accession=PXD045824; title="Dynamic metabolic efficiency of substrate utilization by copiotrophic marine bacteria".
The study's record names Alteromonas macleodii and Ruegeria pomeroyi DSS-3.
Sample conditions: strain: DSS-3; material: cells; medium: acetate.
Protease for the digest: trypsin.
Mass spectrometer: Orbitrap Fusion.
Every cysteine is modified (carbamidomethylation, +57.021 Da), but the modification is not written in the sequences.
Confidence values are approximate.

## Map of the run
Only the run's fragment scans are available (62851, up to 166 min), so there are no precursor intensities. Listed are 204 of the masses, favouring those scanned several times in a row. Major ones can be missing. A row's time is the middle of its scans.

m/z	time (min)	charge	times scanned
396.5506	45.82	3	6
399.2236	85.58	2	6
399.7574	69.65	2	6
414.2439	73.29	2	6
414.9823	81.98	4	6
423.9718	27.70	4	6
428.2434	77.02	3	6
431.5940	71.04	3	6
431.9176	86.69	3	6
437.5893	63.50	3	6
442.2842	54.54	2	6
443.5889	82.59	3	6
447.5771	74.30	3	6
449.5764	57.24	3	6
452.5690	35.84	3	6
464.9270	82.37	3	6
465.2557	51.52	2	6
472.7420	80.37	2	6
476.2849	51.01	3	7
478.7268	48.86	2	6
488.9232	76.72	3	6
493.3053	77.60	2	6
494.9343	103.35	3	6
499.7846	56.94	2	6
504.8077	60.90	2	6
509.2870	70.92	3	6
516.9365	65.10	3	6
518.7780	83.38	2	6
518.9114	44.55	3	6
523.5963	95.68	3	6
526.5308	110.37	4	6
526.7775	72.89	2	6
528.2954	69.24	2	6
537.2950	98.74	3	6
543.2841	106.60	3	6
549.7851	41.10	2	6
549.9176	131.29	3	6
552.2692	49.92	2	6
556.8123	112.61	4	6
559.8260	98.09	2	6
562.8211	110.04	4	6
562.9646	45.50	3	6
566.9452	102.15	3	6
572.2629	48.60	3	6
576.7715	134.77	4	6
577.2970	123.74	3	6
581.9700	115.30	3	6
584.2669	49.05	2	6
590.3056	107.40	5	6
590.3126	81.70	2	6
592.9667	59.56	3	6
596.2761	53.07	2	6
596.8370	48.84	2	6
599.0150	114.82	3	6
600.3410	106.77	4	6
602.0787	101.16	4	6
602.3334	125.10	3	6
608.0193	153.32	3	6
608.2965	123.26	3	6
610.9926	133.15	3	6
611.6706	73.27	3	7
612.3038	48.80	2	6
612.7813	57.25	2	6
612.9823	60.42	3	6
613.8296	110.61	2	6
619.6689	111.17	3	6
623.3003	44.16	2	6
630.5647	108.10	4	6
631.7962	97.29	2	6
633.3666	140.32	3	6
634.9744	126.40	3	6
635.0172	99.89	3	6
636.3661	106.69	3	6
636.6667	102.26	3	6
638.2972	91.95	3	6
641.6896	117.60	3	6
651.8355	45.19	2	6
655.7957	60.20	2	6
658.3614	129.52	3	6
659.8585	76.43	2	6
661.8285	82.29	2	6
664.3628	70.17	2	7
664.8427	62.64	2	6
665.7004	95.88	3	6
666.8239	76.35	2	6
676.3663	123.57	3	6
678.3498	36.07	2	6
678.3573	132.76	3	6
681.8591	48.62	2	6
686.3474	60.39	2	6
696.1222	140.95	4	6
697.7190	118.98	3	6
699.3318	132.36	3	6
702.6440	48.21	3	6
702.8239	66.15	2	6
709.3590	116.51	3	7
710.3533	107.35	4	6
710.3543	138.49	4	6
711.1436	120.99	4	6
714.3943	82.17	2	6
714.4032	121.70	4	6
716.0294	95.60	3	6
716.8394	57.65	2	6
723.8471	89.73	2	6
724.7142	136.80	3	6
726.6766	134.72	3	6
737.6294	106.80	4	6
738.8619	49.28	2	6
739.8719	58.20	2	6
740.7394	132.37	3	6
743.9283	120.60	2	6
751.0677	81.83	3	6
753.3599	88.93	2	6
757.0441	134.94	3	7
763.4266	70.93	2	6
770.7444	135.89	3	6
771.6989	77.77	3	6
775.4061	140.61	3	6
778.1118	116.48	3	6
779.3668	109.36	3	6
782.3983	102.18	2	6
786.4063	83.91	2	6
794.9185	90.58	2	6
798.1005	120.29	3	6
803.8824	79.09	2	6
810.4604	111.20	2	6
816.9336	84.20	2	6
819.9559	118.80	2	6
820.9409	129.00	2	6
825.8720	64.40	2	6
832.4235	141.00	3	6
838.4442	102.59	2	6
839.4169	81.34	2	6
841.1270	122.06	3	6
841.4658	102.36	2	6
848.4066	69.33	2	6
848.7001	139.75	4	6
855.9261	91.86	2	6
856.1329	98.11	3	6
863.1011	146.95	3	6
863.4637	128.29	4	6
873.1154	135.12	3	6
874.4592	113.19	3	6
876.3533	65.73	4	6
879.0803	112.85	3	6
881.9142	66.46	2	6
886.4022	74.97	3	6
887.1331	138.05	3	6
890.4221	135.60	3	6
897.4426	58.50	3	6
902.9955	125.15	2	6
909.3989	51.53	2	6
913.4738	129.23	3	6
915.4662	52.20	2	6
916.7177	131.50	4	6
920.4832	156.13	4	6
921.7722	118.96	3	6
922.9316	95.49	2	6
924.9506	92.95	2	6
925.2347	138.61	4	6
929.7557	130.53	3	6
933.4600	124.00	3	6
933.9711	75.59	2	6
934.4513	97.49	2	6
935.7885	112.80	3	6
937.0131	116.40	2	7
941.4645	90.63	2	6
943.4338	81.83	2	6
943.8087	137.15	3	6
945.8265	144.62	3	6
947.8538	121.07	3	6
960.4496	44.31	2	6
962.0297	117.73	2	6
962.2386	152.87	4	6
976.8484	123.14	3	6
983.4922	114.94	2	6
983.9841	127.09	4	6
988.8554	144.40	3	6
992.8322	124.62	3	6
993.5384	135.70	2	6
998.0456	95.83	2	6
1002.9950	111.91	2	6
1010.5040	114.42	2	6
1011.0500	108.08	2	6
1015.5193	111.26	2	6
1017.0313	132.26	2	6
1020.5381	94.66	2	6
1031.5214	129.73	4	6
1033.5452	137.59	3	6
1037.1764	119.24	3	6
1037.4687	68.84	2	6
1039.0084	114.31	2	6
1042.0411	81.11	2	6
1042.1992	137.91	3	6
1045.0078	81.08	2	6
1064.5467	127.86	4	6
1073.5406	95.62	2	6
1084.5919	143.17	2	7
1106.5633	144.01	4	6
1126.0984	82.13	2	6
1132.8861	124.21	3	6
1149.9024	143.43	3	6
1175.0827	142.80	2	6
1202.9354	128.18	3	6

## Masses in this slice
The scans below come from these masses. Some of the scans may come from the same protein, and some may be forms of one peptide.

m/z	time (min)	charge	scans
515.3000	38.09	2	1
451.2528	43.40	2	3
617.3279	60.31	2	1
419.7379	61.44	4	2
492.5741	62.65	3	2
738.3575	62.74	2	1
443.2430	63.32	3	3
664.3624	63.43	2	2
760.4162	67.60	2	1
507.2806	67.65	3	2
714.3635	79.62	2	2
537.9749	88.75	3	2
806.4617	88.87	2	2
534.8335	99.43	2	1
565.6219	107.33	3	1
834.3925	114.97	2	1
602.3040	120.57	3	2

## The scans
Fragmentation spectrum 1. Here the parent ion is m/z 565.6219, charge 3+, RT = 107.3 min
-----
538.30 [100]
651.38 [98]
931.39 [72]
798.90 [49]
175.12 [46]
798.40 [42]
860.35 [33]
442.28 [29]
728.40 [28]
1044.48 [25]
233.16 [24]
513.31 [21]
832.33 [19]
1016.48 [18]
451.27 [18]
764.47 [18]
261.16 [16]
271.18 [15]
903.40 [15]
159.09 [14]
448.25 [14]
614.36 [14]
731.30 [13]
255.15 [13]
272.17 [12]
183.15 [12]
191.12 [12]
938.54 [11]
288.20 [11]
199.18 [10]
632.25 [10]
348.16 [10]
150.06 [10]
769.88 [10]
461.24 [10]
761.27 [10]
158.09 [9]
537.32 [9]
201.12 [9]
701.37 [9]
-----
Fragment matches: 175.12 is y1, 288.20 is y2, 451.27 is y3, 538.30 is y4, 651.38 is y5, 764.47 is y6, 769.88 is y13++, 798.40 is y14++, 860.35 is b8, 931.39 is b9, 1044.48 is b10, 158.09 is y1-NH3, 271.18 is y2-NH3, 903.40 is a9, 1016.48 is a10, 201.12 is internal IS, 798.90 is y14++ 13C
Potential peptides:
1. VGGDRMDEAIISYLR (confidence 99%)

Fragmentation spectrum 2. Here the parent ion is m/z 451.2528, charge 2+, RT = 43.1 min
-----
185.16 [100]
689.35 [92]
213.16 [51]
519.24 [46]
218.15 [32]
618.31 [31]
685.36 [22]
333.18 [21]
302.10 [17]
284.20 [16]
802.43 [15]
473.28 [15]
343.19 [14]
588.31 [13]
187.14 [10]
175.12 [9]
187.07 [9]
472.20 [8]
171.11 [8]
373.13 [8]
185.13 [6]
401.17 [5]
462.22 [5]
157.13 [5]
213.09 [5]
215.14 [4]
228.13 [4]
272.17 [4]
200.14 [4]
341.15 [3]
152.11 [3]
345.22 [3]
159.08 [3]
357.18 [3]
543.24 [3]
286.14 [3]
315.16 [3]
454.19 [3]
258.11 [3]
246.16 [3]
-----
Fragment matches: 218.15 is y2, 333.18 is y3, 462.22 is y4, 519.24 is y5, 618.31 is y6, 689.35 is y7, 802.43 is y8, 213.16 is b2, 284.20 is b3, 200.14 is y2-H2O, 315.16 is y3-H2O, 185.16 is a2, 157.13 is internal LA-CO, 159.08 is internal GE-CO, 171.11 is internal AV, 185.13 is internal LA, 187.07 is internal GE, 228.13 is internal AVG, 286.14 is internal VGE, 302.10 is internal GED, 357.18 is internal AVGE, 373.13 is internal GEDA, 401.17 is internal VGED
Potential peptides:
1. VLAVGEDAK (confidence 99%)

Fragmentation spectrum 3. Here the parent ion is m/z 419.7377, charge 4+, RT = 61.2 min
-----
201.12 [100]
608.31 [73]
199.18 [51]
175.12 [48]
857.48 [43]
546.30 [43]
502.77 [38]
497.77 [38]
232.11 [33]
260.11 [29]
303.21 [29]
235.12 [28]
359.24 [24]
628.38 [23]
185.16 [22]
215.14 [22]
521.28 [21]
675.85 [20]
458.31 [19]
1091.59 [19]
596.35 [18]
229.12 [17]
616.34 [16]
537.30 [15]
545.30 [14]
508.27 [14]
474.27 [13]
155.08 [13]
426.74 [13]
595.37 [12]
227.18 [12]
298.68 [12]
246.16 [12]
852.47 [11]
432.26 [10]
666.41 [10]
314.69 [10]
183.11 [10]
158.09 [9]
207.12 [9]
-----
Fragment matches: 175.12 is y1, 303.21 is y2, 432.26 is y3, 628.38 is y5, 314.69 is y5++, 857.48 is y8, 497.77 is y9++, 1091.59 is y10, 546.30 is y10++, 675.85 is y12++, 227.18 is b2, 158.09 is y1-NH3, 537.30 is y10-H2O++, 199.18 is a2
Potential peptides:
1. IIVCVPHGATPVEKR (confidence 99%)

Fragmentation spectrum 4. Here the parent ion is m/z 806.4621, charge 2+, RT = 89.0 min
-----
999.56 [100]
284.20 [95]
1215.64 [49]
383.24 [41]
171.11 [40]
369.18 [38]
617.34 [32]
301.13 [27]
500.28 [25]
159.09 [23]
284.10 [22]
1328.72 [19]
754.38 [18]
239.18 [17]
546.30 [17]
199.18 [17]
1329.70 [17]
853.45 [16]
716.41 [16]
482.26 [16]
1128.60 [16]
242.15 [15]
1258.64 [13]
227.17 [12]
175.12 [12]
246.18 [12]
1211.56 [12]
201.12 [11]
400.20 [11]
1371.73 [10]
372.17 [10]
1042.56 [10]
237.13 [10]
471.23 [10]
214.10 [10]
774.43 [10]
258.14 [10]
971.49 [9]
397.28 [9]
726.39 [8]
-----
Fragment matches: 246.18 is y2, 383.24 is y3, 546.30 is y4, 617.34 is y5, 716.41 is y6, 999.56 is y9, 500.28 is y9++, 1128.60 is y10, 1215.64 is y11, 1328.72 is y12, 171.11 is b2, 284.20 is b3, 397.28 is b4, 199.18 is internal II-CO, 201.12 is internal LS, 227.17 is internal II, 237.13 is internal HV, 301.13 is internal YH, 372.17 is internal AYH, 400.20 is internal YHV, 471.23 is internal VAYH
Potential peptides:
1. GIILSEPSVVAYHVK (confidence 99%)

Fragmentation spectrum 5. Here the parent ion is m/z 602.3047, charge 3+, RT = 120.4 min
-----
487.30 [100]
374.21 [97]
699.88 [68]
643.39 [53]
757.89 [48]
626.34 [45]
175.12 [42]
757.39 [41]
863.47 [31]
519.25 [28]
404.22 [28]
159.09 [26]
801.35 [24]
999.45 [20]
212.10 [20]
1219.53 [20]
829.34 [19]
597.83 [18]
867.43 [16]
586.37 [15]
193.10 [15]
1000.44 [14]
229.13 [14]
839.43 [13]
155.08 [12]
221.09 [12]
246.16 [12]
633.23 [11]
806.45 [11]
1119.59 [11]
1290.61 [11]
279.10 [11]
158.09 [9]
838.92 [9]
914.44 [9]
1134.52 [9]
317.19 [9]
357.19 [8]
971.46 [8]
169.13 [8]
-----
Fragment matches: -
Potential peptides: no confident match

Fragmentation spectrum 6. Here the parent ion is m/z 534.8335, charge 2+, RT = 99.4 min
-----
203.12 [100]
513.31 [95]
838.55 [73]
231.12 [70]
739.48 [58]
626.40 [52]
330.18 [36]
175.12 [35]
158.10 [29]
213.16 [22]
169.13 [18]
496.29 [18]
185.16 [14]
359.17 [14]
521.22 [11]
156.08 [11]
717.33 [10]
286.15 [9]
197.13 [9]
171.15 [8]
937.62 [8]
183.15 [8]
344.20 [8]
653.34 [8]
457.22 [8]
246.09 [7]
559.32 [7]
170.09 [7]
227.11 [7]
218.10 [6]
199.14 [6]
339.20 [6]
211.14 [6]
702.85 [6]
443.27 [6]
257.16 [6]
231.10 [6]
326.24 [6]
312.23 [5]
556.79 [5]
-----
Fragment matches: 175.12 is y1, 513.31 is y4, 257.16 is y4++, 626.40 is y5, 739.48 is y6, 838.55 is y7, 937.62 is y8, 231.12 is b2, 330.18 is b3, 443.27 is b4, 286.15 is y2-NH3, 496.29 is y4-NH3, 203.12 is a2, 171.15 is internal VV-CO, 183.15 is internal LP-CO, 185.16 is internal VL-CO, 199.14 is internal VV, 211.14 is internal LP, 213.16 is internal VL, 312.23 is internal VVL, 326.24 is internal VLL, 339.20 is internal PIQ
Potential peptides:
1. MVVLLPIQR (confidence 99%)

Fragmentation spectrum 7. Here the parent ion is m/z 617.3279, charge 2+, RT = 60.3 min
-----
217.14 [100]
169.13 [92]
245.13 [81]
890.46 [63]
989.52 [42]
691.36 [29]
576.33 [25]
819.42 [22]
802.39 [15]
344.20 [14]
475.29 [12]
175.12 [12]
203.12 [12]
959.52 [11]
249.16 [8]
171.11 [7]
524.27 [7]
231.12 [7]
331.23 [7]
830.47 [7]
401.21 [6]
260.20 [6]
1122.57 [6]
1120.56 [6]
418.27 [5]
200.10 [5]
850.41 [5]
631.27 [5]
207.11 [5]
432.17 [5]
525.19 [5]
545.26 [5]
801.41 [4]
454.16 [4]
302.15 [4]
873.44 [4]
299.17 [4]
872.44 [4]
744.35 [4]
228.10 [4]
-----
Fragment matches: 260.20 is y2, 331.23 is y3, 418.27 is y4, 475.29 is y5, 576.33 is y6, 691.36 is y7, 819.42 is y8, 890.46 is y9, 989.52 is y10, 1120.56 is y11, 245.13 is b2, 344.20 is b3, 801.41 is y8-H2O, 802.39 is y8-NH3, 401.21 is y8-H2O++, 872.44 is y9-H2O, 873.44 is y9-NH3, 217.14 is a2, 171.11 is internal VA, 200.10 is internal AQ, 203.12 is internal MV-CO, 231.12 is internal MV, 299.17 is internal VAQ, 302.15 is internal MVA
Potential peptides:
1. LMVAQDTGSAIK (confidence 99%)

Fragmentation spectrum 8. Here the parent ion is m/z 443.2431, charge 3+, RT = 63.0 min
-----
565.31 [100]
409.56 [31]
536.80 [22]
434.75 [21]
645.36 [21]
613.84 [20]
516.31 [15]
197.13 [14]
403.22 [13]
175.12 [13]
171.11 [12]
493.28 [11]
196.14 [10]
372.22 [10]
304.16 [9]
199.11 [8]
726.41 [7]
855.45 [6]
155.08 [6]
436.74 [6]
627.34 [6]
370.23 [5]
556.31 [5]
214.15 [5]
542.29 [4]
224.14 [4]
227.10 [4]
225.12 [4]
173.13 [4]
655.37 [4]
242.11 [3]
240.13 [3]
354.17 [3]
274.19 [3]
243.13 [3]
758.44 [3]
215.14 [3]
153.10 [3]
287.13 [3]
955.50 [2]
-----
Fragment matches: 175.12 is y1, 372.22 is y6++, 436.74 is y7++, 493.28 is y8++, 536.80 is y9++, 565.31 is y10++, 613.84 is y11++, 409.56 is y11+++, 199.11 is b2, 542.29 is y4-NH3, 655.37 is y5-NH3, 726.41 is y6-NH3, 855.45 is y7-NH3, 556.31 is y10-H2O++, 171.11 is a2, 155.08 is internal PG, 215.14 is internal IE-CO, 225.12 is internal IE-H2O, 242.11 is internal PGS, 243.13 is internal IE
Potential peptides:
1. TPGSIEAIRPMR (confidence 99%)

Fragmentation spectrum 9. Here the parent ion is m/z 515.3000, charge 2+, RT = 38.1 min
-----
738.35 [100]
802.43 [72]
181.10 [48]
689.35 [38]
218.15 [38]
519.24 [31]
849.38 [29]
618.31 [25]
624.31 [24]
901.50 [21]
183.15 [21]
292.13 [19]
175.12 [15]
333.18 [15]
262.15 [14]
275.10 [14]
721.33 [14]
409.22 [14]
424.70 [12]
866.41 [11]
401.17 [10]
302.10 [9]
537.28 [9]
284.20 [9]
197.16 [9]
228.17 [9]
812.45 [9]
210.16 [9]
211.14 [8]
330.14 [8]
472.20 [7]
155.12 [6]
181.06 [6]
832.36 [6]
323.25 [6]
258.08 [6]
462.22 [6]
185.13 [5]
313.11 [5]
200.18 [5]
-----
Relative to scan 2, the neutral mass is about 128.09 Da heavier. Shared peaks include scan 2's y2, y3, y4, y5, y6, y7 and y8.
Fragment matches: 218.15 is y2, 333.18 is y3, 462.22 is y4, 519.24 is y5, 618.31 is y6, 689.35 is y7, 802.43 is y8, 901.50 is y9, 228.17 is b2, 812.45 is b8, 210.16 is b2-H2O, 211.14 is b2-NH3, 323.25 is b3-H2O, 200.18 is a2, 185.13 is internal LA, 284.20 is internal VLA, 302.10 is internal GED, 401.17 is internal VGED
Potential peptides:
1. KVLAVGEDAK (confidence 99%)
Likely co-fragmented peptide: YQNSQFSR/2 at m/z 515.24, with 175.12 is y1, 262.15 is y2, 292.13 is b2, 409.22 is y3, 537.28 is y4, 624.31 is y5, 738.35 is y6, 866.41 is y7

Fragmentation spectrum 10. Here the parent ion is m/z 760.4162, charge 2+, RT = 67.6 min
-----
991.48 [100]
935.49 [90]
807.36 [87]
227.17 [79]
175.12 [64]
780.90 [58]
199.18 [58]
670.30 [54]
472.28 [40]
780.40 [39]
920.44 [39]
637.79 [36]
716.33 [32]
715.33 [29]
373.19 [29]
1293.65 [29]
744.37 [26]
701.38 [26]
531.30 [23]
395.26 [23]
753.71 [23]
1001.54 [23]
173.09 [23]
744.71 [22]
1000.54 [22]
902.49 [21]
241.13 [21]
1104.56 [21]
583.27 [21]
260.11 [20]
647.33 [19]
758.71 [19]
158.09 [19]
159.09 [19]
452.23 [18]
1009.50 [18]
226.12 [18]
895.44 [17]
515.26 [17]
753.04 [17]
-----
Relative to scan 3, the neutral mass is about 156.10 Da lighter. Shared peaks include that scan's b2. Shifted by that mass: scan 3's y5 to 472.28 (y4 here), y8 to 701.38 (y7 here), y10 to 935.49 (y9 here).
Fragment matches: 472.28 is y4, 701.38 is y7, 935.49 is y9, 1293.65 is y12, 647.33 is y12++, 227.17 is b2, 199.18 is a2
Potential peptides:
1. IIVCVPHGATPVEK (confidence 90%)

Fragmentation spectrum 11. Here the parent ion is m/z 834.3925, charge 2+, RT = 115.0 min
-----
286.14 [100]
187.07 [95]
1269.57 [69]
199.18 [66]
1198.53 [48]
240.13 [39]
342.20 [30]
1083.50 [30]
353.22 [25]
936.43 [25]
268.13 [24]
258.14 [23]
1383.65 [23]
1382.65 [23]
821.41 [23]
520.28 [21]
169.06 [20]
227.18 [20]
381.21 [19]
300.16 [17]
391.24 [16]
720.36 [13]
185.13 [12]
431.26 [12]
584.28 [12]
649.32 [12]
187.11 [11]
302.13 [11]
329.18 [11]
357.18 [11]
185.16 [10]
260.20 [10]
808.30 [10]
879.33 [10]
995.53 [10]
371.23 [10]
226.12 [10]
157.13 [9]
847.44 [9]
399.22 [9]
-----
Fragment matches: 260.20 is y2, 391.24 is y3, 520.28 is y4, 649.32 is y5, 720.36 is y6, 821.41 is y7, 936.43 is y8, 1083.50 is y9, 1198.53 is y10, 1269.57 is y11, 1382.65 is y12, 187.07 is b2, 286.14 is b3, 399.22 is b4, 169.06 is b2-H2O, 268.13 is b3-H2O, 381.21 is b4-H2O, 258.14 is a3, 371.23 is a4, 157.13 is internal IA-CO, 185.13 is internal IA, 300.16 is internal IAD, 302.13 is internal TAE, 1383.65 is y12 13C
Potential peptides:
1. EGVIADFDTAEEMIK (confidence 99%)

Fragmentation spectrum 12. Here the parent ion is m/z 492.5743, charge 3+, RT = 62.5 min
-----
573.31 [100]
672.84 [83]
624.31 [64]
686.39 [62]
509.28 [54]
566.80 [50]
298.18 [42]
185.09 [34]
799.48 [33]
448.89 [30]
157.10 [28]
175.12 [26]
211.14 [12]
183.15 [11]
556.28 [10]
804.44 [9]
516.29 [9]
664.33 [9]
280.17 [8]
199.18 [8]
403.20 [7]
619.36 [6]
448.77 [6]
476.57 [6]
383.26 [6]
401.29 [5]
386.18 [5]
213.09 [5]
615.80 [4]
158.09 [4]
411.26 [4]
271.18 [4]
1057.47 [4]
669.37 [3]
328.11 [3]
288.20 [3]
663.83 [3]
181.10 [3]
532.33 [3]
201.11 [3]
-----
Fragment matches: 175.12 is y1, 288.20 is y2, 401.29 is y3, 532.33 is y4, 619.36 is y5, 804.44 is y7, 509.28 is y9++, 566.80 is y10++, 624.31 is y11++, 672.84 is y12++, 448.89 is y12+++, 158.09 is y1-NH3, 271.18 is y2-NH3, 615.80 is y11-NH3++, 663.83 is y12-H2O++, 664.33 is y12-NH3++, 201.11 is a2, 185.09 is internal PD-CO, 213.09 is internal PD, 328.11 is internal PDD, 386.18 is internal DGRG
Potential peptides:
1. MPDDGRGQSMLIR (confidence 99%)

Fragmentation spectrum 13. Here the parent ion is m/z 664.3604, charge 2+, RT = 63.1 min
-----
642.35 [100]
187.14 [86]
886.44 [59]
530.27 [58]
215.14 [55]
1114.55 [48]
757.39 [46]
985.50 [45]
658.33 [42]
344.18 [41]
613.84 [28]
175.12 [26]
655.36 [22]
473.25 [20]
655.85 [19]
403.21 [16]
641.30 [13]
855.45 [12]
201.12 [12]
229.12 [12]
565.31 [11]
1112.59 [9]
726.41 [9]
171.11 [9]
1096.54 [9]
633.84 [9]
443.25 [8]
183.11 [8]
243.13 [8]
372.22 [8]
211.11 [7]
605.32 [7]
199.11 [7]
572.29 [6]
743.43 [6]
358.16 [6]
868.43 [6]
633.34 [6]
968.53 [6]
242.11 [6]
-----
Same neutral mass as scan 8, in a different charge state and at about the same time. Shared peaks include that scan's b2, y1, y6++, y10++ and y11++.
Fragment matches: 175.12 is y1, 403.21 is y3, 743.43 is y6, 372.22 is y6++, 565.31 is y10++, 613.84 is y11++, 199.11 is b2, 726.41 is y6-NH3, 855.45 is y7-NH3, 968.53 is y8-NH3, 1112.59 is y10-NH3, 605.32 is y11-NH3++, 171.11 is a2, 655.36 is precursor-H2O++, 655.85 is precursor-NH3++, 242.11 is internal PGS
Potential peptides:
1. TPGSIEAIRPMR (confidence 90%)
Likely co-fragmented peptide: TLEVEVQGPGSGR/2 at m/z 664.84, with 215.14 is b2, 344.18 is b3, 443.25 is b4, 473.25 is y5, 530.27 is y6, 572.29 is b5, 658.33 is y7, 757.39 is y8, 886.44 is y9, 985.50 is y10, 1114.55 is y11

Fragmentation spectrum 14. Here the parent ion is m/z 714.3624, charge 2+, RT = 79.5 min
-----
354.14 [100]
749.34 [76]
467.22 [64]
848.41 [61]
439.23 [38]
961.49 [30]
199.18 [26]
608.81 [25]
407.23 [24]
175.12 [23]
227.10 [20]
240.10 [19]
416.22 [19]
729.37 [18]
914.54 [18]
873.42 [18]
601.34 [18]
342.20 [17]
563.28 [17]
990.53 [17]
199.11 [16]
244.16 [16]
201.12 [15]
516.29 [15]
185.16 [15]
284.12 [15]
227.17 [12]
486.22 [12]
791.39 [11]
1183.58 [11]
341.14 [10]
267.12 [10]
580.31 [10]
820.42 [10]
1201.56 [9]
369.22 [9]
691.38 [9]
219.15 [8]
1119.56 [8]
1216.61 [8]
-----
Fragment matches: 175.12 is y1, 563.28 is y5, 749.34 is y7, 848.41 is y8, 961.49 is y9, 240.10 is b2, 354.14 is b3, 467.22 is b4, 580.31 is b5, 439.23 is a4, 199.18 is internal LL-CO, 227.17 is internal LL
Potential peptides:
1. (-17.03)-QQNLLVGESTAER (confidence 99%)
Likely co-fragmented peptide: LVPEGIEGQVPYK/2 at m/z 714.89, with 407.23 is y3, 691.38 is y6, 820.42 is y7, 990.53 is y9, 1119.56 is y10, 1216.61 is y11

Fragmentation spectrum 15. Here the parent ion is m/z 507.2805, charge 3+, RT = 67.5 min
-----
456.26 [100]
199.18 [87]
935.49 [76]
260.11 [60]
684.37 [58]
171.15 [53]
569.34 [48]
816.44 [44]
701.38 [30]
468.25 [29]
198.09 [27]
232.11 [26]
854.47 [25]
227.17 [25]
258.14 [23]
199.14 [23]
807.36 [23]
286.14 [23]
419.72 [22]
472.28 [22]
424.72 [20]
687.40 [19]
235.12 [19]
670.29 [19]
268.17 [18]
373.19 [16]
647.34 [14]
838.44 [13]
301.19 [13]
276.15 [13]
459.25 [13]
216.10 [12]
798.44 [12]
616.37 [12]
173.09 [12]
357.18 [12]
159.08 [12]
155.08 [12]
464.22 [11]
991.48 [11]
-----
Same neutral mass as scan 10, in a different charge state and at about the same time. Recurring here: scan 10's b2, y4, y7, y9 and y12++.
Fragment matches: 276.15 is y2, 472.28 is y4, 701.38 is y7, 838.44 is y8, 419.72 is y8++, 935.49 is y9, 468.25 is y9++, 647.34 is y12++, 227.17 is b2, 258.14 is y2-H2O, 459.25 is y9-H2O++, 199.18 is a2, 373.19 is internal IVC, 464.22 is internal PHGAT
Potential peptides:
1. IIVCVPHGATPVEK (confidence 90%)
Likely co-fragmented peptide: ASGLDLPSPR/2 at m/z 506.77, with 159.08 is b2, 216.10 is b3, 456.26 is y4, 569.34 is y5, 684.37 is y6, 854.47 is y8

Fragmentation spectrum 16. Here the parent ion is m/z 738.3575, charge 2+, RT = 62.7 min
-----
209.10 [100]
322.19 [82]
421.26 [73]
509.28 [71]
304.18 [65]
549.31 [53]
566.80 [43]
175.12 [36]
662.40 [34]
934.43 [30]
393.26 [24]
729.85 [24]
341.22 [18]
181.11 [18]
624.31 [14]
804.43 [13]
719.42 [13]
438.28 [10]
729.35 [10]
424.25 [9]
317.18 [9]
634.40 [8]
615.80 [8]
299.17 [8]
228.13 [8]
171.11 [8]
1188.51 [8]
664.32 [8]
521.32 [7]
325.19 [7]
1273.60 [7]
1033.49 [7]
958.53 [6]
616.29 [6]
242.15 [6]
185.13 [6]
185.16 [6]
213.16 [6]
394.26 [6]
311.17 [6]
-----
Same neutral mass as scan 12, at another charge and at about the same time. The peaks in common include that scan's y1, y7, y9++, y10++ and y11++.
Fragment matches: 175.12 is y1, 804.43 is y7, 509.28 is y9++, 566.80 is y10++, 624.31 is y11++, 1188.51 is b11, 664.32 is y12-NH3++, 729.35 is precursor-H2O++, 729.85 is precursor-NH3++
Potential peptides:
1. MPDDGRGQSMLIR (confidence 99%)

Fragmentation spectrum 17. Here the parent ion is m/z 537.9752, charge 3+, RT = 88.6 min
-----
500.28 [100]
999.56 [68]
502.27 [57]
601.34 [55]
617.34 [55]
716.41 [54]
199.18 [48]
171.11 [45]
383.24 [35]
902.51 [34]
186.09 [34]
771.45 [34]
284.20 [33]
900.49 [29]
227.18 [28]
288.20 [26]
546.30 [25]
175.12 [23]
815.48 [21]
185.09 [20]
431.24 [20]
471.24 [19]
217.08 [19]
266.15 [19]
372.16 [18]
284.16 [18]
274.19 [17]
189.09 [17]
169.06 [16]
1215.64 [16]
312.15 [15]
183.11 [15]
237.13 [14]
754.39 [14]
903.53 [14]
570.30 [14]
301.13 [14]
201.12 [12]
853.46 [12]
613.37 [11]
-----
The same neutral mass as scan 4, in a different charge state and at about the same time. Recurring here: scan 4's b3, y3, y4, y5, y6, y9, y9++ and y11.
Fragment matches: 383.24 is y3, 546.30 is y4, 617.34 is y5, 716.41 is y6, 815.48 is y7, 902.51 is y8, 999.56 is y9, 500.28 is y9++, 1215.64 is y11, 171.11 is b2, 284.20 is b3, 183.11 is internal LS-H2O, 185.09 is internal PS, 189.09 is internal SE-CO, 199.18 is internal II-CO, 201.12 is internal LS, 217.08 is internal SE, 227.18 is internal II, 237.13 is internal HV, 266.15 is internal PSV-H2O, 284.16 is internal PSV, 301.13 is internal YH, 372.16 is internal AYH, 471.24 is internal VAYH
Potential peptides:
1. GIILSEPSVVAYHVK (confidence 99%)
Likely co-fragmented peptide: GQIGNQIEGIVAQQR/3 at m/z 537.62, with 175.12 is y1, 186.09 is b2, 431.24 is y3, 502.27 is y4, 601.34 is y5, 771.45 is y7, 900.49 is y8

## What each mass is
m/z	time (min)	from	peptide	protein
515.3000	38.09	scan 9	KVLAVGEDAK	mreB
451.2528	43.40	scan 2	VLAVGEDAK	mreB
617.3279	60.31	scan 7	LMVAQDTGSAIK	peptidoglycan lytic exotransglycosylase (Q5LLN7)
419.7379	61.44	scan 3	IIVCVPHGATPVEKR	mreB
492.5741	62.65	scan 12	MPDDGRGQSMLIR	mreB
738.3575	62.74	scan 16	MPDDGRGQSMLIR	mreB
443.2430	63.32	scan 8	TPGSIEAIRPMR	mreB
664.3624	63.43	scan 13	TPGSIEAIRPMR	mreB
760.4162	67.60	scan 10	IIVCVPHGATPVEK	mreB
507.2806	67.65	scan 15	IIVCVPHGATPVEK	mreB
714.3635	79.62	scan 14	(-17.03)-QQNLLVGESTAER	mreB
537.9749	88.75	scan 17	GIILSEPSVVAYHVK	mreB
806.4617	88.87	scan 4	GIILSEPSVVAYHVK	mreB
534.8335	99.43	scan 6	MVVLLPIQR	peptidoglycan lytic exotransglycosylase (Q5LLN7)
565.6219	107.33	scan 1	VGGDRMDEAIISYLR	mreB
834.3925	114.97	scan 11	EGVIADFDTAEEMIK	mreB
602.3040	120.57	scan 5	unknown	-

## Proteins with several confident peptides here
- Scans 1, 2, 3, 4, 8, 9, 10, 11, 12, 13, 14, 15, 16 and 17: 10 peptides of Cell shape-determining protein MreB (mreB, Q5LWC2). These scans cover residues 32-46, 51-60, 66-92, 109-123, 188-202, 204-216 and 226-238 of its 348 residues.
- Scans 6 and 7: 2 peptides of peptidoglycan lytic exotransglycosylase (SPO3885, Q5LLN7). These scans cover residues 290-301 and 329-337 of its 346 residues.